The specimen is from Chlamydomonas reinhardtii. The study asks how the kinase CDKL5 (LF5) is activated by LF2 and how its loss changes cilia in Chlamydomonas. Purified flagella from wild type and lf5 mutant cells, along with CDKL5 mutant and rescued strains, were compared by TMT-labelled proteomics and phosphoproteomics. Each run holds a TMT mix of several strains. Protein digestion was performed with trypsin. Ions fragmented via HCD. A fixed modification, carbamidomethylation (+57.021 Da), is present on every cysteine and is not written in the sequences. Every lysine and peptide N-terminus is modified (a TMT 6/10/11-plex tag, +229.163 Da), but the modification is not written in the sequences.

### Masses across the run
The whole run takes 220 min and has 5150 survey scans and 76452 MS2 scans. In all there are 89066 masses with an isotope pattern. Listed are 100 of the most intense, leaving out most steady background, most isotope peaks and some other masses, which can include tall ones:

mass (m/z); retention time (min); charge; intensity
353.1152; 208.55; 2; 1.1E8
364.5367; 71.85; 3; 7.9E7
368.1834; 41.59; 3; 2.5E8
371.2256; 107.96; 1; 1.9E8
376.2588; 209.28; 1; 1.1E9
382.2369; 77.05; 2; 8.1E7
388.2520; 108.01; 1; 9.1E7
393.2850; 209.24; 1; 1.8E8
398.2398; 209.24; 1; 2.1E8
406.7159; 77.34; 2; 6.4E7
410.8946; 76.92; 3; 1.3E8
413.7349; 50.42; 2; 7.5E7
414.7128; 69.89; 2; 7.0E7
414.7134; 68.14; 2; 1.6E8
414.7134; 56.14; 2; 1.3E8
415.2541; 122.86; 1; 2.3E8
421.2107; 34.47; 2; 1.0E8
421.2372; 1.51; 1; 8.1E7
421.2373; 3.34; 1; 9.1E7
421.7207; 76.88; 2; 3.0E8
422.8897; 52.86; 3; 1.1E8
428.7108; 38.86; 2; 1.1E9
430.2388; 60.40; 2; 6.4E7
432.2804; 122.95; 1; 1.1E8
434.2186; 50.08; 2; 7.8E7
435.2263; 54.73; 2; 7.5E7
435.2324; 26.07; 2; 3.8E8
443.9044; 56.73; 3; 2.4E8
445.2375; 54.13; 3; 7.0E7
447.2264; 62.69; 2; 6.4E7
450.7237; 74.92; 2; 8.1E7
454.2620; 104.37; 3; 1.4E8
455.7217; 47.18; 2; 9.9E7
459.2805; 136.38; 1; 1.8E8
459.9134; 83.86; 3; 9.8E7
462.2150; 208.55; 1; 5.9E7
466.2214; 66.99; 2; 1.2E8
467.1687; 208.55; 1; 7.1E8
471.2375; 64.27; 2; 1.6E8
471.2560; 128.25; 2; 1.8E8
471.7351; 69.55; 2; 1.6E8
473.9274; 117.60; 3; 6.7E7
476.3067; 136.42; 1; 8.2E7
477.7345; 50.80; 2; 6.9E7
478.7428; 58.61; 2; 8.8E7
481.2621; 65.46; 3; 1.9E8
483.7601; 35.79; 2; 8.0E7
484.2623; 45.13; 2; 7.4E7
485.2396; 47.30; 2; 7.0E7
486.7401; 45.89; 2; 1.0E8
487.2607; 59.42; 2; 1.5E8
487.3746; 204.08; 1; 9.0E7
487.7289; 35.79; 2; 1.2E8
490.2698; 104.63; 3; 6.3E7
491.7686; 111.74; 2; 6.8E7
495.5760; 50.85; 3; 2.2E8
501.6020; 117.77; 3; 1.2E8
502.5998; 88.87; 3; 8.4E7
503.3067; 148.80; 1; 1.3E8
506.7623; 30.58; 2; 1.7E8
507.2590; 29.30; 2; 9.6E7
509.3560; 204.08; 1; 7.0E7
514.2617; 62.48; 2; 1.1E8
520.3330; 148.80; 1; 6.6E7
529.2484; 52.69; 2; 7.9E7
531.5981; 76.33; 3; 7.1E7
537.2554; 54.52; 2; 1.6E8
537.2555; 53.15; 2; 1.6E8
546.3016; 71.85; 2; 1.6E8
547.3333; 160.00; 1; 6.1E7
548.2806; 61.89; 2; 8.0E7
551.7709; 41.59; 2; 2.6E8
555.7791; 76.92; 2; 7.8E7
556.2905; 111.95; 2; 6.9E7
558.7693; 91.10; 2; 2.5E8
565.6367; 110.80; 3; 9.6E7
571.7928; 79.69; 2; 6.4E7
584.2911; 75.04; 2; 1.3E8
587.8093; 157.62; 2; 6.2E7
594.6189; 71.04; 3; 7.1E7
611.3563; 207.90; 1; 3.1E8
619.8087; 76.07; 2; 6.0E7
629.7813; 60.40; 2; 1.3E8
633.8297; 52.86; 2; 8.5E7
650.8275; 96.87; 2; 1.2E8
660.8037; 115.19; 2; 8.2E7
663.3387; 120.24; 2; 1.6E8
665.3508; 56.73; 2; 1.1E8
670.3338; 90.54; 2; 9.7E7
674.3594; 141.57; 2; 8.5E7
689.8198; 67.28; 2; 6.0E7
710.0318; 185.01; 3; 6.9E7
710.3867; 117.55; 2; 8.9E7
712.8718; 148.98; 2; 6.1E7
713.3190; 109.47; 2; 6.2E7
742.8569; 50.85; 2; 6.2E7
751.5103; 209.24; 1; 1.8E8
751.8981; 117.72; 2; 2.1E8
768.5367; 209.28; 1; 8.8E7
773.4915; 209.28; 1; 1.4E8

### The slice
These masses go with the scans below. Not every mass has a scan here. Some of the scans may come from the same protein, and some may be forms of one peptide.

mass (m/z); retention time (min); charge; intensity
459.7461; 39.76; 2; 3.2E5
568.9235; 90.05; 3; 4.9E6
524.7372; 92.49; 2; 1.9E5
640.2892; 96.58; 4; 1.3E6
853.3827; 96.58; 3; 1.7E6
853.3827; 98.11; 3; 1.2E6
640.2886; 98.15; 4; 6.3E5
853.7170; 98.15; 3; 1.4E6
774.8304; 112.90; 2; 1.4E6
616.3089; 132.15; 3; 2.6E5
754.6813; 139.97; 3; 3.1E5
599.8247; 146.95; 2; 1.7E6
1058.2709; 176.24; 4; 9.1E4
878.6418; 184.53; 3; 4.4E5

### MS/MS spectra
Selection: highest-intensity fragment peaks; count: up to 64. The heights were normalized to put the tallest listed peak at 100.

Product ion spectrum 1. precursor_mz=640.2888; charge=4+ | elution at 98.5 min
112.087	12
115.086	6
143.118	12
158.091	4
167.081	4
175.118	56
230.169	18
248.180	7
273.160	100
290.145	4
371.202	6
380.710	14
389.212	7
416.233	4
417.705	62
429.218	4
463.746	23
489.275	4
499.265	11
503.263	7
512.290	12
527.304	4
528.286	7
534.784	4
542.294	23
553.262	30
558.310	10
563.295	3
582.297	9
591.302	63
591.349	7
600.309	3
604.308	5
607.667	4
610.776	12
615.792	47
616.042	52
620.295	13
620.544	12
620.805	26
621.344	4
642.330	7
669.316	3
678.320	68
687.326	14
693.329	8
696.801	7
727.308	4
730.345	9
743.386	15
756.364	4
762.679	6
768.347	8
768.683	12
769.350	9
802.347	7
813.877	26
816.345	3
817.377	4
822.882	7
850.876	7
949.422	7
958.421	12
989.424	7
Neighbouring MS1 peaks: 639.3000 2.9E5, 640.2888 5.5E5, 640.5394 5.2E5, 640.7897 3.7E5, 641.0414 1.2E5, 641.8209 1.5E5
Best match: GESTRPS(ph)AAGDDVGDSSDVRDR, high
Peak assignments:
112.087	12	Imm-R-17
115.086	6	none
143.118	12	none
158.091	4	y(1)-17
167.081	4	none
175.118	56	y(1)
230.169	18	tag ion
248.180	7	none
273.160	100	y(4)(2+)
290.145	4	y(2)
371.202	6	DVR internal
380.710	14	b(5)(2+)
389.212	7	none
416.233	4	b(2)
417.705	62	y(7)(2+)
429.218	4	y(3)-17
463.746	23	b(7)-98(2+)
489.275	4	none
499.265	11	b(8)-98(2+)
503.263	7	b(3)
512.290	12	none
527.304	4	y(4)-18
528.286	7	y(4)-17
534.784	4	b(9)-98(2+)
542.294	23	none
553.262	30	y(10)(2+)
558.310	10	none
563.295	3	b(10)-98(2+)
582.297	9	none
591.302	63	none
591.349	7	none
600.309	3	none
604.308	5	b(4)
607.667	4	none
610.776	12	y(11)(2+)
615.792	47	p-98(4+)
616.042	52	p-98(4+) 13C
620.295	13	none
620.544	12	none
620.805	26	b(11)-98(2+)
621.344	4	none
642.330	7	y(5)-18
669.316	3	none
678.320	68	b(12)-98(2+)
687.326	14	none
693.329	8	none
696.801	7	y(13)(2+)
727.308	4	b(12)(2+)
730.345	9	y(6)-17
743.386	15	b(5)-17
756.364	4	b(14)-98(2+)
762.679	6	none
768.347	8	none
768.683	12	none
769.350	9	none
802.347	7	y(16)-98(2+)
813.877	26	b(15)-98(2+)
816.345	3	none
817.377	4	y(7)-17
822.882	7	none
850.876	7	y(17)-98(2+)
949.422	7	y(8)
958.421	12	b(18)-98(2+)
989.424	7	y(9)-17

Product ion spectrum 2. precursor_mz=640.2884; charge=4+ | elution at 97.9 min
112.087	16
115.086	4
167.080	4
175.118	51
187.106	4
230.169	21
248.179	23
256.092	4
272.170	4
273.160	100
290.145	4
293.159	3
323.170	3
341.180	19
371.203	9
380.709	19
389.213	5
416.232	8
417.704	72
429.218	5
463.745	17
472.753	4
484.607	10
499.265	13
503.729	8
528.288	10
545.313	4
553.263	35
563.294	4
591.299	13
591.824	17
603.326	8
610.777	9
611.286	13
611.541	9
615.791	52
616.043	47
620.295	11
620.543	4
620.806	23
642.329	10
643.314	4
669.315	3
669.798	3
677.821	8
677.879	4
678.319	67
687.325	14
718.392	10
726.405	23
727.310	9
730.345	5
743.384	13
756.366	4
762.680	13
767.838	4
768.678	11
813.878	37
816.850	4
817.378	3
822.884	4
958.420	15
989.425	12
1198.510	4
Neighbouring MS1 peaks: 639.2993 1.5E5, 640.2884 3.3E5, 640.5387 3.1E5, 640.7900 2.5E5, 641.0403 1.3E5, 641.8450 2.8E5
The same precursor as scan 1. The peaks in common include scan 1's b(5)(2+), b(12)(2+), y(1), y(2), y(4)(2+), y(7)(2+), y(10)(2+) and y(11)(2+).
Best match: GESTRPS(ph)AAGDDVGDSSDVRDR, high
Peak assignments:
112.087	16	Imm-R-17
115.086	4	none
167.080	4	none
175.118	51	y(1)
187.106	4	none
230.169	21	tag ion
248.179	23	none
256.092	4	none
272.170	4	none
273.160	100	y(4)(2+)
290.145	4	y(2)
293.159	3	none
323.170	3	none
341.180	19	none
371.203	9	DVR internal
380.709	19	b(5)(2+)
389.213	5	none
416.232	8	b(2)
417.704	72	y(7)(2+)
429.218	5	y(3)-17
463.745	17	b(7)-98(2+)
472.753	4	none
484.607	10	none
499.265	13	b(8)-98(2+)
503.729	8	y(9)(2+)
528.288	10	y(4)-17
545.313	4	y(4)
553.263	35	y(10)(2+)
563.294	4	b(10)-98(2+)
591.299	13	none
591.824	17	none
603.326	8	none
610.777	9	y(11)(2+)
611.286	13	none
611.541	9	none
615.791	52	p-98(4+)
616.043	47	p-98(4+) 13C
620.295	11	none
620.543	4	none
620.806	23	b(11)-98(2+)
642.329	10	y(5)-18
643.314	4	y(5)-17
669.315	3	none
669.798	3	b(11)(2+)
677.821	8	none
677.879	4	none
678.319	67	b(12)-98(2+)
687.325	14	none
718.392	10	none
726.405	23	none
727.310	9	b(12)(2+)
730.345	5	y(6)-17
743.384	13	b(5)-17
756.366	4	b(14)-98(2+)
762.680	13	none
767.838	4	y(15)(2+)
768.678	11	none
813.878	37	b(15)-98(2+)
816.850	4	none
817.378	3	y(7)-17
822.884	4	none
958.420	15	b(18)-98(2+)
989.425	12	y(9)-17
1198.510	4	none

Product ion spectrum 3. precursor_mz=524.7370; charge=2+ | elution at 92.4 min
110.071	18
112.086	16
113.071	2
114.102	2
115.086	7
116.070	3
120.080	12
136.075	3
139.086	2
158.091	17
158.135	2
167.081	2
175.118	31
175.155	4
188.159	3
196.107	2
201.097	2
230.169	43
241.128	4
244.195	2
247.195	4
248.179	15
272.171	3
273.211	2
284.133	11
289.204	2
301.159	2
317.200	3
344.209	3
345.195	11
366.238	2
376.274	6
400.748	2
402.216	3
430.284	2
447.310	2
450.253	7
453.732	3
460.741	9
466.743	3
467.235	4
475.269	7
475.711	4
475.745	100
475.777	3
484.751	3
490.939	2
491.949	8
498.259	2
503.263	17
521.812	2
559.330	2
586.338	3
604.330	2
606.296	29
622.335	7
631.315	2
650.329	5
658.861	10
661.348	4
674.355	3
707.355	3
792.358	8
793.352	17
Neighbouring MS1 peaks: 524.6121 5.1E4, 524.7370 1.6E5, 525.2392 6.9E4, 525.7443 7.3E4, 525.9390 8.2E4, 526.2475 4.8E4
Best match: DGTFGS(ph)R, high
Peak assignments:
110.071	18	none
112.086	16	Imm-R-17
113.071	2	none
114.102	2	none
115.086	7	none
116.070	3	none
120.080	12	Imm-F
136.075	3	none
139.086	2	none
158.091	17	y(1)-17
158.135	2	none
167.081	2	none
175.118	31	y(1)
175.155	4	none
188.159	3	none
196.107	2	none
201.097	2	none
230.169	43	tag ion
241.128	4	none
244.195	2	none
247.195	4	none
248.179	15	none
272.171	3	none
273.211	2	none
284.133	11	none
289.204	2	none
301.159	2	y(3)-98
317.200	3	a(1)
344.209	3	none
345.195	11	b(1)
366.238	2	none
376.274	6	none
400.748	2	none
402.216	3	b(2)
430.284	2	none
447.310	2	none
450.253	7	none
453.732	3	none
460.741	9	none
466.743	3	none
467.235	4	none
475.269	7	a(3)
475.711	4	none
475.745	100	p-98(2+)
475.777	3	none
484.751	3	none
490.939	2	none
491.949	8	none
498.259	2	none
503.263	17	b(3)
521.812	2	none
559.330	2	none
586.338	3	none
604.330	2	none
606.296	29	y(6)-98
622.335	7	a(4)
631.315	2	none
650.329	5	b(4)
658.861	10	none
661.348	4	none
674.355	3	none
707.355	3	b(5)
792.358	8	none
793.352	17	none

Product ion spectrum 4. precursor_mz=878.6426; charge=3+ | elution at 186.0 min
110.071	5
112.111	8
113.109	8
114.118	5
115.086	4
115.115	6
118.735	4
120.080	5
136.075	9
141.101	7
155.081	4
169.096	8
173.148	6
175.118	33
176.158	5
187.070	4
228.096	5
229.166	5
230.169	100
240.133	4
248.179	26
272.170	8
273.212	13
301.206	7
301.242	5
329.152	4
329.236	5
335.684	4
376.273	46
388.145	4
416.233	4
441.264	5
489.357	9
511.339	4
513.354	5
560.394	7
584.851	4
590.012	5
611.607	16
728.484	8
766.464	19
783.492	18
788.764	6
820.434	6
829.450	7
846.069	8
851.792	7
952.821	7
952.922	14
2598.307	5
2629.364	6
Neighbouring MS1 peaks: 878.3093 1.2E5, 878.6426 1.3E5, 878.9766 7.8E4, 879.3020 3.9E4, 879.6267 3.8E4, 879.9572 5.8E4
Best match: no reliable match

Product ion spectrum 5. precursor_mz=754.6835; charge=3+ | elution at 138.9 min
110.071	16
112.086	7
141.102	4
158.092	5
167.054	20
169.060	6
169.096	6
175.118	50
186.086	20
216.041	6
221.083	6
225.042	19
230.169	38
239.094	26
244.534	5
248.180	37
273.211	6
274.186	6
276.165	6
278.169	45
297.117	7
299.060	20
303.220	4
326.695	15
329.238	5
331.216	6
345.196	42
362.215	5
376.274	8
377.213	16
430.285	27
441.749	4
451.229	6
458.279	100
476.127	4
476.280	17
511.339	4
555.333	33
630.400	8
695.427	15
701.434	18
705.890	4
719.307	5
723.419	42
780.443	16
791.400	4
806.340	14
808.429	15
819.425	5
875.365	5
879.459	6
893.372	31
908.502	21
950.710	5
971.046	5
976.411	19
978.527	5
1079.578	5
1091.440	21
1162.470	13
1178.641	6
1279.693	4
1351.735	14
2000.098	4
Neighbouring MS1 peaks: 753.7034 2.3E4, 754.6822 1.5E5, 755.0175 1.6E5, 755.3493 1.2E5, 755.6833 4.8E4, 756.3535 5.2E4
Best match: DLPPAGQQADM(ox)SSY(ph)VTTR, high
Peak assignments:
110.071	16	none
112.086	7	Imm-R-17
141.102	4	PA-28 internal
158.092	5	y(1)-17
167.054	20	none
169.060	6	none
169.096	6	PA internal
175.118	50	y(1)
186.086	20	GQ internal
216.041	6	Imm-Y(ph)
221.083	6	none
225.042	19	none
230.169	38	tag ion
239.094	26	none
244.534	5	none
248.180	37	none
273.211	6	none
274.186	6	none
276.165	6	y(2)
278.169	45	none
297.117	7	none
299.060	20	none
303.220	4	none
326.695	15	none
329.238	5	none
331.216	6	none
345.196	42	b(1)
362.215	5	none
376.274	8	none
377.213	16	y(3)
430.285	27	a(2)
441.749	4	none
451.229	6	PPAGQ internal
458.279	100	b(2)
476.127	4	none
476.280	17	y(4)
511.339	4	none
555.333	33	b(3)
630.400	8	none
695.427	15	a(5)
701.434	18	none
705.890	4	none
719.307	5	y(5)
723.419	42	b(5)
780.443	16	b(6)
791.400	4	none
806.340	14	y(6)
808.429	15	none
819.425	5	none
875.365	5	y(7)-18
879.459	6	none
893.372	31	y(7)
908.502	21	b(7)
950.710	5	none
971.046	5	none
976.411	19	y(8)-64
978.527	5	none
1079.578	5	none
1091.440	21	y(9)-64
1162.470	13	y(10)-64
1178.641	6	none
1279.693	4	none
1351.735	14	none
2000.098	4	none

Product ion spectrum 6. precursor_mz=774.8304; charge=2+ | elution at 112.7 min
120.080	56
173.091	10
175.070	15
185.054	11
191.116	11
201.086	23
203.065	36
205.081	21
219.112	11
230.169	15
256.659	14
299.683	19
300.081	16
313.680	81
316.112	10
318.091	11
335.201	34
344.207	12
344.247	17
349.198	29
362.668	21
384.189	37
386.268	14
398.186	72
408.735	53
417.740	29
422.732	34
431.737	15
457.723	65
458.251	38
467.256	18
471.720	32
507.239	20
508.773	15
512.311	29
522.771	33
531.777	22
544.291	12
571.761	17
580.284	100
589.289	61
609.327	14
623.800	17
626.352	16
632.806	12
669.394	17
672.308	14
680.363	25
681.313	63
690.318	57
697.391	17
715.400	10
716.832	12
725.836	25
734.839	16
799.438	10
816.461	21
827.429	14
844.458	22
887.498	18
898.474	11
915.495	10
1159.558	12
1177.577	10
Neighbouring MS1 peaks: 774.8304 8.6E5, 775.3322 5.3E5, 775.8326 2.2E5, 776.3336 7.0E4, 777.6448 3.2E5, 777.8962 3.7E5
Best match: RGS(ph)NAFAEDSDA, high
Peak assignments:
120.080	56	Imm-F
173.091	10	none
175.070	15	none
185.054	11	none
191.116	11	none
201.086	23	none
203.065	36	none
205.081	21	y(2)
219.112	11	none
230.169	15	tag ion
256.659	14	none
299.683	19	none
300.081	16	DSD-18 internal
313.680	81	none
316.112	10	AED internal
318.091	11	DSD internal
335.201	34	none
344.207	12	none
344.247	17	none
349.198	29	none
362.668	21	none
384.189	37	none
386.268	14	b(1)
398.186	72	none
408.735	53	none
417.740	29	none
422.732	34	b(6)-98(2+)
431.737	15	none
457.723	65	none
458.251	38	b(7)-98(2+)
467.256	18	none
471.720	32	b(6)(2+)
507.239	20	b(7)(2+)
508.773	15	none
512.311	29	b(3)-98
522.771	33	b(8)-98(2+)
531.777	22	none
544.291	12	none
571.761	17	b(8)(2+)
580.284	100	b(9)-98(2+)
589.289	61	none
609.327	14	none
623.800	17	b(10)-98(2+)
626.352	16	b(4)-98
632.806	12	none
669.394	17	none
672.308	14	none
680.363	25	none
681.313	63	b(11)-98(2+)
690.318	57	none
697.391	17	b(5)-98
715.400	10	none
716.832	12	none
725.836	25	p-98(2+)
734.839	16	none
799.438	10	none
816.461	21	none
827.429	14	none
844.458	22	b(6)-98
887.498	18	none
898.474	11	none
915.495	10	b(7)-98
1159.558	12	b(9)-98
1177.577	10	none

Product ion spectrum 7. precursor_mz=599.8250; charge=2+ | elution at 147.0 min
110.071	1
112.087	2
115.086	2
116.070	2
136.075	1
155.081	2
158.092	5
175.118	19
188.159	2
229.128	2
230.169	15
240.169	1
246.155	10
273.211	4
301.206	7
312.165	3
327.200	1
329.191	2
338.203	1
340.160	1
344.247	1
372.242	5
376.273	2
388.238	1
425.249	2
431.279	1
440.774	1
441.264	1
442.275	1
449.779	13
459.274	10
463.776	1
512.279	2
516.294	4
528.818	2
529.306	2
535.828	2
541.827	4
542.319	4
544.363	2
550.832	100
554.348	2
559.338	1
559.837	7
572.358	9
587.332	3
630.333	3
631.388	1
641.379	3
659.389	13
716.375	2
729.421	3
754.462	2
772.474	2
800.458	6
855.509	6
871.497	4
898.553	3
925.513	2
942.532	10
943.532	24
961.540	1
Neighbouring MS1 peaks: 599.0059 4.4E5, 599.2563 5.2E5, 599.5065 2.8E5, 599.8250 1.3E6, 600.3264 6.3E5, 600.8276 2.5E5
Best match: AASLSLT(ph)AR, high
Peak assignments:
110.071	1	none
112.087	2	Imm-R-17
115.086	2	none
116.070	2	none
136.075	1	none
155.081	2	none
158.092	5	y(1)-17
175.118	19	y(1)
188.159	2	none
229.128	2	y(2)-17
230.169	15	tag ion
240.169	1	none
246.155	10	y(2)
273.211	4	a(1)
301.206	7	b(1)
312.165	3	none
327.200	1	none
329.191	2	y(3)-98
338.203	1	none
340.160	1	none
344.247	1	a(2)
372.242	5	b(2)
376.273	2	none
388.238	1	none
425.249	2	none
431.279	1	a(3)
440.774	1	none
441.264	1	b(3)-18
442.275	1	y(4)-98
449.779	13	none
459.274	10	b(3)
463.776	1	none
512.279	2	none
516.294	4	none
528.818	2	none
529.306	2	y(5)-98
535.828	2	none
541.827	4	none
542.319	4	none
544.363	2	a(4)
550.832	100	p-98(2+)
554.348	2	b(4)-18
559.338	1	none
559.837	7	none
572.358	9	b(4)
587.332	3	none
630.333	3	none
631.388	1	none
641.379	3	b(5)-18
659.389	13	b(5)
716.375	2	none
729.421	3	y(7)-98
754.462	2	b(6)-18
772.474	2	b(6)
800.458	6	y(8)-98
855.509	6	b(7)-98
871.497	4	none
898.553	3	none
925.513	2	none
942.532	10	none
943.532	24	none
961.540	1	none

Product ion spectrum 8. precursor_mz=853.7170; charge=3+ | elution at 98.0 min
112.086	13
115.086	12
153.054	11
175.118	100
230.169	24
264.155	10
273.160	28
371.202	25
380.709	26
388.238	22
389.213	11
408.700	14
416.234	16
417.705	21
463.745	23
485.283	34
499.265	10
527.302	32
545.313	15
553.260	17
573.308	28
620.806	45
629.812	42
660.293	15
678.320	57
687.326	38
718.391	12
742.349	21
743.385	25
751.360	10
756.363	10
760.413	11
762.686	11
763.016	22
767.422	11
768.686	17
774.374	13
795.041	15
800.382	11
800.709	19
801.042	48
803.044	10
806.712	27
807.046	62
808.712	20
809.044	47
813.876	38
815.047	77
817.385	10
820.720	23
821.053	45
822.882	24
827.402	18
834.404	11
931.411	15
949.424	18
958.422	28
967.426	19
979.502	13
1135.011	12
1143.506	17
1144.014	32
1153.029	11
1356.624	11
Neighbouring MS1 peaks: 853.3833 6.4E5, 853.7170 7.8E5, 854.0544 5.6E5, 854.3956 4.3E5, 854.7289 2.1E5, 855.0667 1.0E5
Best match: GESTRPS(ph)AAGDDVGDSSDVRDR picked at isotope +1, high
Peak assignments:
112.086	13	Imm-R-17
115.086	12	none
153.054	11	none
175.118	100	y(1)
230.169	24	tag ion
264.155	10	y(4)-18(2+)
273.160	28	y(4)(2+)
371.202	25	DVR internal
380.709	26	b(5)(2+)
388.238	22	a(2)
389.213	11	none
408.700	14	y(7)-18(2+)
416.234	16	b(2)
417.705	21	y(7)(2+)
463.745	23	b(7)-98(2+)
485.283	34	none
499.265	10	b(8)-98(2+)
527.302	32	y(4)-18
545.313	15	y(4)
553.260	17	y(10)(2+)
573.308	28	none
620.806	45	b(11)-98(2+)
629.812	42	none
660.293	15	none
678.320	57	b(12)-98(2+)
687.326	38	none
718.391	12	none
742.349	21	none
743.385	25	b(5)-17
751.360	10	none
756.363	10	b(14)-98(2+)
760.413	11	b(5)
762.686	11	none
763.016	22	none
767.422	11	none
768.686	17	none
774.374	13	none
795.041	15	none
800.382	11	none
800.709	19	none
801.042	48	none
803.044	10	none
806.712	27	none
807.046	62	none
808.712	20	none
809.044	47	none
813.876	38	b(15)-98(2+)
815.047	77	none
817.385	10	y(7)-17
820.720	23	p-98(3+)
821.053	45	p-98(3+) 13C
822.882	24	none
827.402	18	none
834.404	11	y(7)
931.411	15	y(8)-18
949.424	18	y(8)
958.422	28	b(18)-98(2+)
967.426	19	none
979.502	13	none
1135.011	12	none
1143.506	17	none
1144.014	32	none
1153.029	11	none
1356.624	11	none

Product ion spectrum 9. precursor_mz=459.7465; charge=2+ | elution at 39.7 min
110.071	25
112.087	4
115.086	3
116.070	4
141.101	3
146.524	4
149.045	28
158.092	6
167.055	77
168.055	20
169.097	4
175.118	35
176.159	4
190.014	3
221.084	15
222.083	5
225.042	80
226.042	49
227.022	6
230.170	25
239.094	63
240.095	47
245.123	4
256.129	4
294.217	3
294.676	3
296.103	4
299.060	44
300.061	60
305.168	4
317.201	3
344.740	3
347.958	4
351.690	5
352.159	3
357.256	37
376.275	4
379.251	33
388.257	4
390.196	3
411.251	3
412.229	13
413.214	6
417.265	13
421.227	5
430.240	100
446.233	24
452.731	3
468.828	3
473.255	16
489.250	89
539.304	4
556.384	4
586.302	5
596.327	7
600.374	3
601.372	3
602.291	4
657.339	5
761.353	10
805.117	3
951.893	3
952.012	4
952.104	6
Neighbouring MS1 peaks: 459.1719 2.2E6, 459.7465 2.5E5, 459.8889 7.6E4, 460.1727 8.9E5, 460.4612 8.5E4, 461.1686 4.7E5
Best match: SGDPASR, fairly high
Peak assignments:
110.071	25	none
112.087	4	Imm-R-17
115.086	3	none
116.070	4	none
141.101	3	none
146.524	4	none
149.045	28	none
158.092	6	y(1)-17
167.055	77	none
168.055	20	none
169.097	4	none
175.118	35	y(1)
176.159	4	none
190.014	3	none
221.084	15	none
222.083	5	none
225.042	80	none
226.042	49	none
227.022	6	none
230.170	25	tag ion
239.094	63	none
240.095	47	none
245.123	4	y(2)-17
256.129	4	PAS internal
294.217	3	none
294.676	3	none
296.103	4	none
299.060	44	none
300.061	60	none
305.168	4	none
317.201	3	b(1)
344.740	3	none
347.958	4	none
351.690	5	none
352.159	3	none
357.256	37	none
376.275	4	none
379.251	33	none
388.257	4	none
390.196	3	none
411.251	3	none
412.229	13	y(4)-18
413.214	6	y(4)-17
417.265	13	none
421.227	5	none
430.240	100	y(4)
446.233	24	none
452.731	3	none
468.828	3	none
473.255	16	none
489.250	89	b(3)
539.304	4	none
556.384	4	none
586.302	5	b(4)
596.327	7	none
600.374	3	none
601.372	3	none
602.291	4	y(6)
657.339	5	b(5)
761.353	10	none
805.117	3	none
951.893	3	none
952.012	4	none
952.104	6	none

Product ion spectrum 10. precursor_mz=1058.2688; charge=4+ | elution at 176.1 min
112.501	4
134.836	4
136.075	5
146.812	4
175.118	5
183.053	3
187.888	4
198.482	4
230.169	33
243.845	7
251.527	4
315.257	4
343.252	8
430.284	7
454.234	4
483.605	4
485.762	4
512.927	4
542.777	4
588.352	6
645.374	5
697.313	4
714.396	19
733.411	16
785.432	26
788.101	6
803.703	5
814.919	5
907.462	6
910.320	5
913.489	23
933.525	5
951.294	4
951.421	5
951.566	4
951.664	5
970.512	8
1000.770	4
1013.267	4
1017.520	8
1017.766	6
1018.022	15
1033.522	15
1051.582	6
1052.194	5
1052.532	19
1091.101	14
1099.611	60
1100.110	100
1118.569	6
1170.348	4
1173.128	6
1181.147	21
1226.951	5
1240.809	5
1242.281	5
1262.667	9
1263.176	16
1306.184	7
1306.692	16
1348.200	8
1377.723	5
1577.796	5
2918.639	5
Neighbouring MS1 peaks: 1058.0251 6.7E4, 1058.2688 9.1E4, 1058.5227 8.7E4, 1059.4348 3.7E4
Best match: ISGTGS(ph)AQGGGGSGSM(ox)SYYPGGKPRPSTALPAGSVYTGR picked at isotope +2, fairly high
Peak assignments:
112.501	4	none
134.836	4	none
136.075	5	Imm-Y
146.812	4	none
175.118	5	y(1)
183.053	3	none
187.888	4	none
198.482	4	none
230.169	33	tag ion
243.845	7	none
251.527	4	none
315.257	4	a(1)
343.252	8	b(1)
430.284	7	b(2)
454.234	4	y(9)(2+)
483.605	4	none
485.762	4	none
512.927	4	none
542.777	4	none
588.352	6	b(4)
645.374	5	b(5)
697.313	4	none
714.396	19	b(6)-98
733.411	16	y(20)(3+)
785.432	26	b(7)-98
788.101	6	none
803.703	5	none
814.919	5	none
907.462	6	y(9)
910.320	5	none
913.489	23	b(8)-98
933.525	5	none
951.294	4	none
951.421	5	none
951.566	4	none
951.664	5	none
970.512	8	b(9)-98
1000.770	4	none
1013.267	4	none
1017.520	8	none
1017.766	6	none
1018.022	15	none
1033.522	15	none
1051.582	6	none
1052.194	5	none
1052.532	19	none
1091.101	14	y(20)-17(2+)
1099.611	60	y(20)(2+)
1100.110	100	y(20)(2+) 13C
1118.569	6	none
1170.348	4	none
1173.128	6	none
1181.147	21	y(21)(2+)
1226.951	5	none
1240.809	5	none
1242.281	5	none
1262.667	9	y(22)(2+)
1263.176	16	y(22)(2+) 13C
1306.184	7	y(23)(2+)
1306.692	16	y(23)(2+) 13C
1348.200	8	none
1377.723	5	none
1577.796	5	none
2918.639	5	none

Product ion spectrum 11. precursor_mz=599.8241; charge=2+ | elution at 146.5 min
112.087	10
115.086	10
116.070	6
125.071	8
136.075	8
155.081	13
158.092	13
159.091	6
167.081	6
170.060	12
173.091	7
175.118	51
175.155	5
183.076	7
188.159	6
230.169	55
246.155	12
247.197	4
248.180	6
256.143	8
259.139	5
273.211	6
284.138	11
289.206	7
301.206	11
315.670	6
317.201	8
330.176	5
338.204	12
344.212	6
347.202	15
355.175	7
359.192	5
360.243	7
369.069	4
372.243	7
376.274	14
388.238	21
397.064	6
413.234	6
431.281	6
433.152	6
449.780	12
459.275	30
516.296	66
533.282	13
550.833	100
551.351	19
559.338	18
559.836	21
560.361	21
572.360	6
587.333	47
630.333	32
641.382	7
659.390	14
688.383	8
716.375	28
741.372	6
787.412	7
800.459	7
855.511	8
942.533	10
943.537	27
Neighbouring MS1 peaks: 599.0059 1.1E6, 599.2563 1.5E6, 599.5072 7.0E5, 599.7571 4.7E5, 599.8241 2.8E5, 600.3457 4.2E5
The same precursor as scan 7. A modification may sit on another residue here, which would move the fragments between the two sites. Recurring here: scan 7's b(1), b(2), b(3), b(4), y(1) and y(2).
Best match: AASLS(ph)LTAR, medium / AASLSLT(ph)AR, very low
The site of the modification is ambiguous.
Peak assignments, assuming the first:
112.087	10	Imm-R-17
115.086	10	none
116.070	6	none
125.071	8	none
136.075	8	none
155.081	13	none
158.092	13	y(1)-17
159.091	6	none
167.081	6	none
170.060	12	none
173.091	7	none
175.118	51	y(1)
175.155	5	none
183.076	7	none
188.159	6	none
230.169	55	tag ion
246.155	12	y(2)
247.197	4	none
248.180	6	none
256.143	8	none
259.139	5	none
273.211	6	a(1)
284.138	11	none
289.206	7	none
301.206	11	b(1)
315.670	6	none
317.201	8	none
330.176	5	y(3)-17
338.204	12	none
344.212	6	none
347.202	15	y(3)
355.175	7	none
359.192	5	none
360.243	7	none
369.069	4	none
372.243	7	b(2)
376.274	14	none
388.238	21	none
397.064	6	none
413.234	6	none
431.281	6	a(3)
433.152	6	none
449.780	12	none
459.275	30	b(3)
516.296	66	none
533.282	13	none
550.833	100	p-98(2+)
551.351	19	none
559.338	18	none
559.836	21	none
560.361	21	none
572.360	6	b(4)
587.333	47	none
630.333	32	none
641.382	7	b(5)-98
659.390	14	none
688.383	8	none
716.375	28	none
741.372	6	none
787.412	7	none
800.459	7	y(8)-98
855.511	8	b(7)-98
942.533	10	none
943.537	27	none

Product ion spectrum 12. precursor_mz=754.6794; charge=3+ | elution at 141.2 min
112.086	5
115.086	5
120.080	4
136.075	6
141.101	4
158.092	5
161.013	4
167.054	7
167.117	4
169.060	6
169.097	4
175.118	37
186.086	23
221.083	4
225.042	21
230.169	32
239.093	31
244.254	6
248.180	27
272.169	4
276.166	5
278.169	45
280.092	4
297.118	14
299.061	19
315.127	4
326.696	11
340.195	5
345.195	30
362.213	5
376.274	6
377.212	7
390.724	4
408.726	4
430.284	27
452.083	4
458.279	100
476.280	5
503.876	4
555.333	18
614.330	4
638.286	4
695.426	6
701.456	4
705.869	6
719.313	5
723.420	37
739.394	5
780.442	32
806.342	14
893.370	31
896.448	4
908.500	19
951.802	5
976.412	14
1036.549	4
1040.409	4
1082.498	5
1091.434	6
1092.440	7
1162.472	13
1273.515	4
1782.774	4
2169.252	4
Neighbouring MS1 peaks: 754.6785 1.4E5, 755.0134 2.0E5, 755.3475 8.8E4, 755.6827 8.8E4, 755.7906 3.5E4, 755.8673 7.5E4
The same precursor as scan 5, but 2 min later. The peaks in common include scan 5's b(7), y(1), y(2), y(3), y(4), y(5), y(6) and y(7).
Best match: DLPPAGQQADM(ox)SSY(ph)VTTR, high
Peak assignments:
112.086	5	Imm-R-17
115.086	5	none
120.080	4	none
136.075	6	Imm-Y
141.101	4	PA-28 internal
158.092	5	y(1)-17
161.013	4	none
167.054	7	none
167.117	4	none
169.060	6	none
169.097	4	PA internal
175.118	37	y(1)
186.086	23	GQ internal
221.083	4	none
225.042	21	none
230.169	32	tag ion
239.093	31	none
244.254	6	none
248.180	27	none
272.169	4	none
276.166	5	y(2)
278.169	45	none
280.092	4	none
297.118	14	none
299.061	19	none
315.127	4	QAD internal
326.696	11	none
340.195	5	none
345.195	30	b(1)
362.213	5	none
376.274	6	none
377.212	7	y(3)
390.724	4	none
408.726	4	none
430.284	27	a(2)
452.083	4	none
458.279	100	b(2)
476.280	5	y(4)
503.876	4	none
555.333	18	b(3)
614.330	4	none
638.286	4	none
695.426	6	a(5)
701.456	4	none
705.869	6	none
719.313	5	y(5)
723.420	37	b(5)
739.394	5	none
780.442	32	b(6)
806.342	14	y(6)
893.370	31	y(7)
896.448	4	none
908.500	19	b(7)
951.802	5	none
976.412	14	y(8)-64
1036.549	4	b(8)
1040.409	4	y(8)
1082.498	5	none
1091.434	6	y(9)-64
1092.440	7	y(9)-64 13C
1162.472	13	y(10)-64
1273.515	4	none
1782.774	4	none
2169.252	4	none

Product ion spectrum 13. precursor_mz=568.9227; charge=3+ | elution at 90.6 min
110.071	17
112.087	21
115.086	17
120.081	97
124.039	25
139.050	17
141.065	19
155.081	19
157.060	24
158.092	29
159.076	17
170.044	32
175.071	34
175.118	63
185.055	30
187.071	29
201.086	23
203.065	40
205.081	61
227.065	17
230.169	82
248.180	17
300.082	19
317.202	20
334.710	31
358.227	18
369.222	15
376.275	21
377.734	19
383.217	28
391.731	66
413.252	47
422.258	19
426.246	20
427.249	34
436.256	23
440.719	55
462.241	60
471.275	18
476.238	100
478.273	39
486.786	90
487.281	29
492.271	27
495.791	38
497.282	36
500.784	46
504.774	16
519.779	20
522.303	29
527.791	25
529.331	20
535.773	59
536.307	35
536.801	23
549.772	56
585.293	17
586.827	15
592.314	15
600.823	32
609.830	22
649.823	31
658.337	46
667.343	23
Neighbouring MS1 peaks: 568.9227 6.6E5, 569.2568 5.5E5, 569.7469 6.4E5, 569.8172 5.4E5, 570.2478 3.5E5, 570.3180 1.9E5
Relative to scan 6, the neutral mass is about 156.10 Da heavier. The peaks in common include scan 6's y(2). Shifted by that mass, divided by the ion's charge: that scan's b(6)(2+) to 549.772 (b(7)(2+) here), b(7)(2+) to 585.293 (b(8)(2+) here).
Best match: RRGS(ph)NAFAEDSDA, fairly high
Peak assignments:
110.071	17	none
112.087	21	Imm-R-17
115.086	17	none
120.081	97	Imm-F
124.039	25	none
139.050	17	none
141.065	19	none
155.081	19	none
157.060	24	none
158.092	29	none
159.076	17	none
170.044	32	none
175.071	34	none
175.118	63	none
185.055	30	none
187.071	29	y(2)-18
201.086	23	none
203.065	40	none
205.081	61	y(2)
227.065	17	none
230.169	82	tag ion
248.180	17	none
300.082	19	none
317.202	20	none
334.710	31	b(4)-98(2+)
358.227	18	none
369.222	15	none
376.275	21	none
377.734	19	none
383.217	28	none
391.731	66	b(5)-98(2+)
413.252	47	none
422.258	19	none
426.246	20	none
427.249	34	b(6)-98(2+)
436.256	23	none
440.719	55	b(5)(2+)
462.241	60	none
471.275	18	none
476.238	100	b(6)(2+)
478.273	39	none
486.786	90	none
487.281	29	none
492.271	27	none
495.791	38	none
497.282	36	none
500.784	46	b(7)-98(2+)
504.774	16	none
519.779	20	none
522.303	29	none
527.791	25	none
529.331	20	none
535.773	59	none
536.307	35	b(8)-98(2+)
536.801	23	none
549.772	56	b(7)(2+)
585.293	17	b(8)(2+)
586.827	15	none
592.314	15	none
600.823	32	b(9)-98(2+)
609.830	22	none
649.823	31	none
658.337	46	b(10)-98(2+)
667.343	23	none

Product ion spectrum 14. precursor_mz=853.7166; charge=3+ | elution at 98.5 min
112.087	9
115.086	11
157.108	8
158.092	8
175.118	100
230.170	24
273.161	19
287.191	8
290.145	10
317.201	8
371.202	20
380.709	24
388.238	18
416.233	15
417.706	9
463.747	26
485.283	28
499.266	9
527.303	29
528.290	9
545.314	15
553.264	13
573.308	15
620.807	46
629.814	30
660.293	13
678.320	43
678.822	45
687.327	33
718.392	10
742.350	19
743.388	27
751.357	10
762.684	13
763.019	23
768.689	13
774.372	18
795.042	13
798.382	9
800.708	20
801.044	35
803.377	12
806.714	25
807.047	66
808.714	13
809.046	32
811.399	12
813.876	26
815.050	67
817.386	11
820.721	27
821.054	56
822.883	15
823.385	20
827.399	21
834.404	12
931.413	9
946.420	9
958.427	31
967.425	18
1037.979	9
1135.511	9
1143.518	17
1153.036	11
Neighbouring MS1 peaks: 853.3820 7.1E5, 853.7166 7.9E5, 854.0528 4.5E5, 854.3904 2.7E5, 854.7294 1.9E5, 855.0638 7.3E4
Best match: GESTRPS(ph)AAGDDVGDSSDVRDR picked at isotope +1, fairly high
Peak assignments:
112.087	9	Imm-R-17
115.086	11	none
157.108	8	y(1)-18
158.092	8	y(1)-17
175.118	100	y(1)
230.170	24	tag ion
273.161	19	y(4)(2+)
287.191	8	b(1)
290.145	10	y(2)
317.201	8	none
371.202	20	DVR internal
380.709	24	b(5)(2+)
388.238	18	a(2)
416.233	15	b(2)
417.706	9	y(7)(2+)
463.747	26	b(7)-98(2+)
485.283	28	none
499.266	9	b(8)-98(2+)
527.303	29	y(4)-18
528.290	9	y(4)-17
545.314	15	y(4)
553.264	13	y(10)(2+)
573.308	15	none
620.807	46	b(11)-98(2+)
629.814	30	none
660.293	13	none
678.320	43	b(12)-98(2+)
678.822	45	b(12)-98(2+) 13C
687.327	33	none
718.392	10	none
742.350	19	none
743.388	27	b(5)-17
751.357	10	none
762.684	13	none
763.019	23	none
768.689	13	none
774.372	18	none
795.042	13	none
798.382	9	none
800.708	20	none
801.044	35	none
803.377	12	none
806.714	25	none
807.047	66	none
808.714	13	none
809.046	32	none
811.399	12	none
813.876	26	b(15)-98(2+)
815.050	67	none
817.386	11	none
820.721	27	p-98(3+)
821.054	56	p-98(3+) 13C
822.883	15	none
823.385	20	none
827.399	21	none
834.404	12	y(7)
931.413	9	y(8)-18
946.420	9	none
958.427	31	b(18)-98(2+)
967.425	18	none
1037.979	9	none
1135.511	9	none
1143.518	17	b(21)-98(2+)
1153.036	11	none

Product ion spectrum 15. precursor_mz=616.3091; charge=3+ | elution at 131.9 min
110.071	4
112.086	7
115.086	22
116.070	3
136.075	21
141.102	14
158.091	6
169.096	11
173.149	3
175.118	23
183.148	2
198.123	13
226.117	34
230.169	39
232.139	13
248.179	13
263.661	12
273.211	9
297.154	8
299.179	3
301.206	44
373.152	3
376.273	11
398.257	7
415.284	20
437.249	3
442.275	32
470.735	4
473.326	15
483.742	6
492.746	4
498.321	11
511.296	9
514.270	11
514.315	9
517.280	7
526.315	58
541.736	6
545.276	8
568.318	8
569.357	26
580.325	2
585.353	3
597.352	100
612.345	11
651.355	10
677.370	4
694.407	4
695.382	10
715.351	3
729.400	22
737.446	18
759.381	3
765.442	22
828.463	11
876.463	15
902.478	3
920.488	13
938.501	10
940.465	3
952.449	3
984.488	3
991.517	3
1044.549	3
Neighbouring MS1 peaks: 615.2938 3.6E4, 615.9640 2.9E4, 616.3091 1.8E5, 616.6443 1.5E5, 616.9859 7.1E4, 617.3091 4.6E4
Best match: APQAPAPQM(ox)TS(ph)PLGR, fairly high
Peak assignments:
110.071	4	none
112.086	7	Imm-R-17
115.086	22	none
116.070	3	none
136.075	21	none
141.102	14	AP-28 internal
158.091	6	y(1)-17
169.096	11	AP internal
173.149	3	none
175.118	23	y(1)
183.148	2	none
198.123	13	PQ-28 internal
226.117	34	PQ internal
230.169	39	tag ion
232.139	13	y(2)
248.179	13	none
263.661	12	none
273.211	9	a(1)
297.154	8	PQA internal
299.179	3	none
301.206	44	b(1)
373.152	3	PQM(ox) internal
376.273	11	none
398.257	7	b(2)
415.284	20	none
437.249	3	none
442.275	32	y(4)
470.735	4	none
473.326	15	none
483.742	6	none
492.746	4	y(9)-98(2+)
498.321	11	a(3)
511.296	9	y(5)-98
514.270	11	none
514.315	9	none
517.280	7	none
526.315	58	b(3)
541.736	6	y(9)(2+)
545.276	8	none
568.318	8	none
569.357	26	a(4)
580.325	2	b(4)-17
585.353	3	none
597.352	100	b(4)
612.345	11	y(6)-98
651.355	10	none
677.370	4	none
694.407	4	b(5)
695.382	10	none
715.351	3	none
729.400	22	none
737.446	18	a(6)
759.381	3	y(7)-98
765.442	22	b(6)
828.463	11	none
876.463	15	none
902.478	3	none
920.488	13	none
938.501	10	none
940.465	3	none
952.449	3	none
984.488	3	y(9)-98
991.517	3	none
1044.549	3	none

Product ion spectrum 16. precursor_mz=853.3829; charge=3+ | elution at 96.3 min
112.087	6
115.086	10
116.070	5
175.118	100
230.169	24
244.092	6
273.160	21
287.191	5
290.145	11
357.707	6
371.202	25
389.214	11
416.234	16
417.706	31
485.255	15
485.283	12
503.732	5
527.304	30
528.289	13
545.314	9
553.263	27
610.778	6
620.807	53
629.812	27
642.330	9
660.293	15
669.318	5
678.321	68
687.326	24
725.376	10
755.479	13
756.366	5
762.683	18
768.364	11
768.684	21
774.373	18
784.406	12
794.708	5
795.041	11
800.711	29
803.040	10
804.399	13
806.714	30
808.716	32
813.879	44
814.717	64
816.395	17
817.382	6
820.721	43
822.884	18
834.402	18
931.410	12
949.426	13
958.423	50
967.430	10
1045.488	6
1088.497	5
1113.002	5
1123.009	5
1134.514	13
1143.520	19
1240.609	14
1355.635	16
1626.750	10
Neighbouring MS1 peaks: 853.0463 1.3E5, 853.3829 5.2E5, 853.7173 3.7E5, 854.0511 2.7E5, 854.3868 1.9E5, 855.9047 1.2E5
Same neutral mass as scan 1, at another charge, but 2 min earlier. A modification may sit on another residue here, which would move the fragments between the two sites. Shared peaks include that scan's b(2), y(1), y(2), y(4)(2+), y(7)(2+), y(8), y(10)(2+) and y(11)(2+).
Best match: GES(ph)TRPSAAGDDVGDSSDVRDR, medium / GEST(ph)RPSAAGDDVGDSSDVRDR, very low
The site of the modification is ambiguous.
Peak assignments, assuming the first:
112.087	6	Imm-R-17
115.086	10	none
116.070	5	none
175.118	100	y(1)
230.169	24	tag ion
244.092	6	AGD internal
273.160	21	y(4)(2+)
287.191	5	b(1)
290.145	11	y(2)
357.707	6	none
371.202	25	DVR internal
389.214	11	none
416.234	16	b(2)
417.706	31	y(7)(2+)
485.255	15	b(3)-98
485.283	12	none
503.732	5	y(9)(2+)
527.304	30	y(4)-18
528.289	13	y(4)-17
545.314	9	y(4)
553.263	27	y(10)(2+)
610.778	6	y(11)(2+)
620.807	53	b(11)-98(2+)
629.812	27	none
642.330	9	y(5)-18
660.293	15	none
669.318	5	none
678.321	68	b(12)-98(2+)
687.326	24	none
725.376	10	none
755.479	13	none
756.366	5	b(14)-98(2+)
762.683	18	none
768.364	11	none
768.684	21	none
774.373	18	none
784.406	12	none
794.708	5	none
795.041	11	none
800.711	29	none
803.040	10	none
804.399	13	none
806.714	30	none
808.716	32	none
813.879	44	b(15)-98(2+)
814.717	64	none
816.395	17	y(7)-18
817.382	6	y(7)-17
820.721	43	p-98(3+)
822.884	18	none
834.402	18	y(7)
931.410	12	none
949.426	13	y(8)
958.423	50	b(18)-98(2+)
967.430	10	none
1045.488	6	none
1088.497	5	y(10)-17
1113.002	5	none
1123.009	5	none
1134.514	13	none
1143.520	19	b(21)-98(2+)
1240.609	14	b(11)-98
1355.635	16	b(12)-98
1626.750	10	b(15)-98

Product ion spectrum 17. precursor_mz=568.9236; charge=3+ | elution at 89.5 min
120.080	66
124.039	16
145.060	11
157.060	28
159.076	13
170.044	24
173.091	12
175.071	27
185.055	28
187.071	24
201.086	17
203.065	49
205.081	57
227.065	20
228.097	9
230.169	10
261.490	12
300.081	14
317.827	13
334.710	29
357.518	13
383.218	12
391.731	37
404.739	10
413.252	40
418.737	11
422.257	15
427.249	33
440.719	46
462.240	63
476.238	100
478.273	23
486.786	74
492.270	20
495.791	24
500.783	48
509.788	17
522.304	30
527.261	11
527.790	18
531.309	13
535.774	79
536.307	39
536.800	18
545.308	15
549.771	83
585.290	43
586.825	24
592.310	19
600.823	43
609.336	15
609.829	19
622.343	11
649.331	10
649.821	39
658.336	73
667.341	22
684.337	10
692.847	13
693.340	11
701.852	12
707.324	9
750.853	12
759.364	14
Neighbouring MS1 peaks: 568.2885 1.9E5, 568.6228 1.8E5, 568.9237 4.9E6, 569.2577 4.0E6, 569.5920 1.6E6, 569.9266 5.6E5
Same precursor as scan 13. Shared peaks include scan 13's b(5)(2+), b(6)(2+), b(7)(2+), b(8)(2+) and y(2).
Best match: RRGS(ph)NAFAEDSDA, high
Peak assignments:
120.080	66	Imm-F
124.039	16	none
145.060	11	none
157.060	28	none
159.076	13	none
170.044	24	none
173.091	12	AE-28 internal
175.071	27	DS-28 internal
185.055	28	DS-18 internal
187.071	24	y(2)-18
201.086	17	AE internal
203.065	49	DS internal
205.081	57	y(2)
227.065	20	none
228.097	9	none
230.169	10	tag ion
261.490	12	none
300.081	14	none
317.827	13	none
334.710	29	b(4)-98(2+)
357.518	13	none
383.218	12	none
391.731	37	b(5)-98(2+)
404.739	10	none
413.252	40	none
418.737	11	none
422.257	15	none
427.249	33	b(6)-98(2+)
440.719	46	b(5)(2+)
462.240	63	none
476.238	100	b(6)(2+)
478.273	23	none
486.786	74	none
492.270	20	none
495.791	24	none
500.783	48	b(7)-98(2+)
509.788	17	none
522.304	30	none
527.261	11	none
527.790	18	none
531.309	13	none
535.774	79	none
536.307	39	b(8)-98(2+)
536.800	18	none
545.308	15	none
549.771	83	b(7)(2+)
585.290	43	b(8)(2+)
586.825	24	none
592.310	19	none
600.823	43	b(9)-98(2+)
609.336	15	none
609.829	19	none
622.343	11	none
649.331	10	none
649.821	39	none
658.336	73	b(10)-98(2+)
667.341	22	none
684.337	10	none
692.847	13	none
693.340	11	none
701.852	12	b(11)-98(2+)
707.324	9	b(10)(2+)
750.853	12	none
759.364	14	b(12)-98(2+)

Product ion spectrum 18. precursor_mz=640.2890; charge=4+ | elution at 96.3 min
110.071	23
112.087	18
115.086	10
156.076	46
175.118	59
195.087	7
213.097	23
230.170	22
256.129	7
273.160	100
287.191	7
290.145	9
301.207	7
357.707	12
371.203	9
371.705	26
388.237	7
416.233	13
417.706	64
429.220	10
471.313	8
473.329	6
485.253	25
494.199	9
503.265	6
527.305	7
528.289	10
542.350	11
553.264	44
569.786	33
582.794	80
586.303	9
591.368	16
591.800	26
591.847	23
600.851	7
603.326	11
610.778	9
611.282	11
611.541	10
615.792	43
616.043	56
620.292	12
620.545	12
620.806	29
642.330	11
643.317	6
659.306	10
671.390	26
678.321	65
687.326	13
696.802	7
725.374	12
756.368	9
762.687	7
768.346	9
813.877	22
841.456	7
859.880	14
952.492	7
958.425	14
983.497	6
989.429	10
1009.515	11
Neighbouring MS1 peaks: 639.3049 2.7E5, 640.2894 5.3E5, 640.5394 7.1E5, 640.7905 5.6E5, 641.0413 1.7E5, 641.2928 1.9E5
The same precursor as scan 1, but 2 min earlier. A modification may sit on another residue here, which would move the fragments between the two sites. Shared peaks include scan 1's b(3), y(1), y(2), y(4)(2+), y(7)(2+), y(10)(2+), y(11)(2+) and y(13)(2+).
Best match: GEST(ph)RPSAAGDDVGDSSDVRDR, medium / GES(ph)TRPSAAGDDVGDSSDVRDR, very low
The site of the modification is ambiguous.
Peak assignments, assuming the first:
110.071	23	none
112.087	18	Imm-R-17
115.086	10	none
156.076	46	none
175.118	59	y(1)
195.087	7	none
213.097	23	none
230.170	22	tag ion
256.129	7	PSA internal
273.160	100	y(4)(2+)
287.191	7	b(1)
290.145	9	y(2)
301.207	7	none
357.707	12	none
371.203	9	DVR internal
371.705	26	b(5)-98(2+)
388.237	7	a(2)
416.233	13	b(2)
417.706	64	y(7)(2+)
429.220	10	y(3)-17
471.313	8	none
473.329	6	none
485.253	25	b(3)-18
494.199	9	none
503.265	6	b(3)
527.305	7	y(4)-18
528.289	10	y(4)-17
542.350	11	none
553.264	44	y(10)(2+)
569.786	33	none
582.794	80	none
586.303	9	b(4)-98
591.368	16	none
591.800	26	none
591.847	23	none
600.851	7	none
603.326	11	none
610.778	9	y(11)(2+)
611.282	11	y(11)(2+) 13C
611.541	10	none
615.792	43	p-98(4+)
616.043	56	p-98(4+) 13C
620.292	12	none
620.545	12	none
620.806	29	b(11)-98(2+)
642.330	11	y(5)-18
643.317	6	y(5)-17
659.306	10	none
671.390	26	none
678.321	65	b(12)-98(2+)
687.326	13	none
696.802	7	y(13)(2+)
725.374	12	none
756.368	9	b(14)-98(2+)
762.687	7	none
768.346	9	none
813.877	22	b(15)-98(2+)
841.456	7	none
859.880	14	y(17)(2+)
952.492	7	none
958.425	14	b(18)-98(2+)
983.497	6	none
989.429	10	y(9)-17
1009.515	11	none

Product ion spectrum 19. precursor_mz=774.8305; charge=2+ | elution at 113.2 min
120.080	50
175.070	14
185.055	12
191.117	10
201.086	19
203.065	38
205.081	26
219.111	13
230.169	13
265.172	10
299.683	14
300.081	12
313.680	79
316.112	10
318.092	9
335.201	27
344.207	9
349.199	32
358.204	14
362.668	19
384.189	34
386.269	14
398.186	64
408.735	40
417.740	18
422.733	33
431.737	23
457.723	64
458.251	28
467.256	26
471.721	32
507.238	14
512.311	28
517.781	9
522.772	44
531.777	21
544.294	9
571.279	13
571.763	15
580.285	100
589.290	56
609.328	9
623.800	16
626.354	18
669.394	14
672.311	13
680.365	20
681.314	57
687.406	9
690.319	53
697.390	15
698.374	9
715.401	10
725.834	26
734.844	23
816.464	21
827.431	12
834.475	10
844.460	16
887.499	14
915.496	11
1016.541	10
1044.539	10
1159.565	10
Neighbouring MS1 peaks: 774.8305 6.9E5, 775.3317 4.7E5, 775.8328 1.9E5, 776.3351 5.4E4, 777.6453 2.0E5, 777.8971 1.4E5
The same precursor as scan 6. Recurring here: scan 6's b(1), b(6)(2+), b(7)(2+), b(8)(2+) and y(2).
Best match: RGS(ph)NAFAEDSDA, high
Peak assignments:
120.080	50	Imm-F
175.070	14	none
185.055	12	none
191.117	10	none
201.086	19	none
203.065	38	none
205.081	26	y(2)
219.111	13	none
230.169	13	tag ion
265.172	10	none
299.683	14	none
300.081	12	DSD-18 internal
313.680	79	none
316.112	10	AED internal
318.092	9	DSD internal
335.201	27	none
344.207	9	none
349.199	32	none
358.204	14	none
362.668	19	none
384.189	34	none
386.269	14	b(1)
398.186	64	none
408.735	40	none
417.740	18	none
422.733	33	b(6)-98(2+)
431.737	23	none
457.723	64	none
458.251	28	b(7)-98(2+)
467.256	26	none
471.721	32	b(6)(2+)
507.238	14	b(7)(2+)
512.311	28	b(3)-98
517.781	9	none
522.772	44	b(8)-98(2+)
531.777	21	none
544.294	9	none
571.279	13	none
571.763	15	b(8)(2+)
580.285	100	b(9)-98(2+)
589.290	56	none
609.328	9	none
623.800	16	b(10)-98(2+)
626.354	18	b(4)-98
669.394	14	none
672.311	13	none
680.365	20	none
681.314	57	b(11)-98(2+)
687.406	9	none
690.319	53	none
697.390	15	b(5)-98
698.374	9	none
715.401	10	none
725.834	26	p-98(2+)
734.844	23	none
816.464	21	none
827.431	12	none
834.475	10	none
844.460	16	b(6)-98
887.499	14	none
915.496	11	b(7)-98
1016.541	10	none
1044.539	10	b(8)-98
1159.565	10	b(9)-98

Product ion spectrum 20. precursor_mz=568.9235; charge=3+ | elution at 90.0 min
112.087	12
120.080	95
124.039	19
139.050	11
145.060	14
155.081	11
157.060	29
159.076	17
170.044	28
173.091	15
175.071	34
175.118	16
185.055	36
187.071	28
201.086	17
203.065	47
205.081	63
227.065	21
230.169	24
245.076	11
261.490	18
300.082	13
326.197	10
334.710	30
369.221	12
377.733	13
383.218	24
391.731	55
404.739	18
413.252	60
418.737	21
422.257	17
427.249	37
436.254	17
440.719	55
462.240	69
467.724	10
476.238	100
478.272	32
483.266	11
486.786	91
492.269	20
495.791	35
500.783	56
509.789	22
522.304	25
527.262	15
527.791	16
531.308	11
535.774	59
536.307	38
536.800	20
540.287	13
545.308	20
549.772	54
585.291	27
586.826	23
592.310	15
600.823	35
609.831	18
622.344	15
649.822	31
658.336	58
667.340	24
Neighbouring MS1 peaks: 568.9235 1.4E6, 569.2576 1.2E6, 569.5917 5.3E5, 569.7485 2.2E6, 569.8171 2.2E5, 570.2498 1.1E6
Same precursor as scan 17. The peaks in common include scan 17's b(5)(2+), b(6)(2+), b(7)(2+), b(8)(2+) and y(2).
Best match: RRGS(ph)NAFAEDSDA, high
Peak assignments:
112.087	12	Imm-R-17
120.080	95	Imm-F
124.039	19	none
139.050	11	none
145.060	14	none
155.081	11	none
157.060	29	none
159.076	17	none
170.044	28	none
173.091	15	AE-28 internal
175.071	34	DS-28 internal
175.118	16	none
185.055	36	DS-18 internal
187.071	28	y(2)-18
201.086	17	AE internal
203.065	47	DS internal
205.081	63	y(2)
227.065	21	ED-18 internal
230.169	24	tag ion
245.076	11	ED internal
261.490	18	none
300.082	13	none
326.197	10	none
334.710	30	b(4)-98(2+)
369.221	12	none
377.733	13	none
383.218	24	none
391.731	55	b(5)-98(2+)
404.739	18	none
413.252	60	none
418.737	21	none
422.257	17	none
427.249	37	b(6)-98(2+)
436.254	17	none
440.719	55	b(5)(2+)
462.240	69	none
467.724	10	b(6)-17(2+)
476.238	100	b(6)(2+)
478.272	32	none
483.266	11	none
486.786	91	none
492.269	20	none
495.791	35	none
500.783	56	b(7)-98(2+)
509.789	22	none
522.304	25	none
527.262	15	none
527.791	16	none
531.308	11	none
535.774	59	none
536.307	38	b(8)-98(2+)
536.800	20	none
540.287	13	none
545.308	20	none
549.772	54	b(7)(2+)
585.291	27	b(8)(2+)
586.826	23	none
592.310	15	none
600.823	35	b(9)-98(2+)
609.831	18	none
622.344	15	none
649.822	31	none
658.336	58	b(10)-98(2+)
667.340	24	none

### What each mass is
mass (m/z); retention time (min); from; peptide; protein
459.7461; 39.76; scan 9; SGDPASR; Uncharacterized protein (A8JCZ9)
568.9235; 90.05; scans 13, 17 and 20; RRGS(ph)NAFAEDSDA; Uncharacterized protein (A8JCZ9)
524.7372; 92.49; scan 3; DGTFGS(ph)R; Uncharacterized protein (A8JCZ9)
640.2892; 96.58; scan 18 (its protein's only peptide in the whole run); GEST(ph)RPSAAGDDVGDSSDVRDR (site uncertain); Uncharacterized protein (A0A2K3D6N7) (rests on one peptide)
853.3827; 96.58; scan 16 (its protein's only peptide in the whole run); GES(ph)TRPSAAGDDVGDSSDVRDR (site uncertain); Uncharacterized protein (A0A2K3D6N7) (rests on one peptide)
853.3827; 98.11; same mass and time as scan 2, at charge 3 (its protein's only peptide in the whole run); GESTRPS(ph)AAGDDVGDSSDVRDR; Uncharacterized protein (A0A2K3D6N7) (rests on one peptide)
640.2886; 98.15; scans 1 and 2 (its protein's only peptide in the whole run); GESTRPS(ph)AAGDDVGDSSDVRDR; Uncharacterized protein (A0A2K3D6N7) (rests on one peptide)
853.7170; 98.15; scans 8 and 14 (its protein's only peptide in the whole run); GESTRPS(ph)AAGDDVGDSSDVRDR picked at isotope +1; Uncharacterized protein (A0A2K3D6N7) (rests on one peptide)
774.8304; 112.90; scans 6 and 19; RGS(ph)NAFAEDSDA; Uncharacterized protein (A8JCZ9)
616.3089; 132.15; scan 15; APQAPAPQM(ox)TS(ph)PLGR; FLS1
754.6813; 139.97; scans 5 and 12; DLPPAGQQADM(ox)SSY(ph)VTTR; FLS1
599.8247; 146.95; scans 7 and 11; AASLSLT(ph)AR; Uncharacterized protein (A8JCZ9)
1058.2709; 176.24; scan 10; ISGTGS(ph)AQGGGGSGSM(ox)SYYPGGKPRPSTALPAGSVYTGR picked at isotope +2; Uncharacterized protein (A8JCZ9)
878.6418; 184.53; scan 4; unknown; -

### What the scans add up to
- Scans 3, 6, 7, 9, 10, 11, 13, 17, 19 and 20: 6 peptides of Uncharacterized protein (CHLRE_01g009800v5, A8JCZ9). These scans cover residues 63-71, 267-273, 281-326 and 435-447 of its 447 residues.
- Scans 5, 12 and 15: 2 peptides of cyclin-dependent kinase (FLS1, X5CMX9). These scans cover residues 155-172 and 825-839 of its 1271 residues.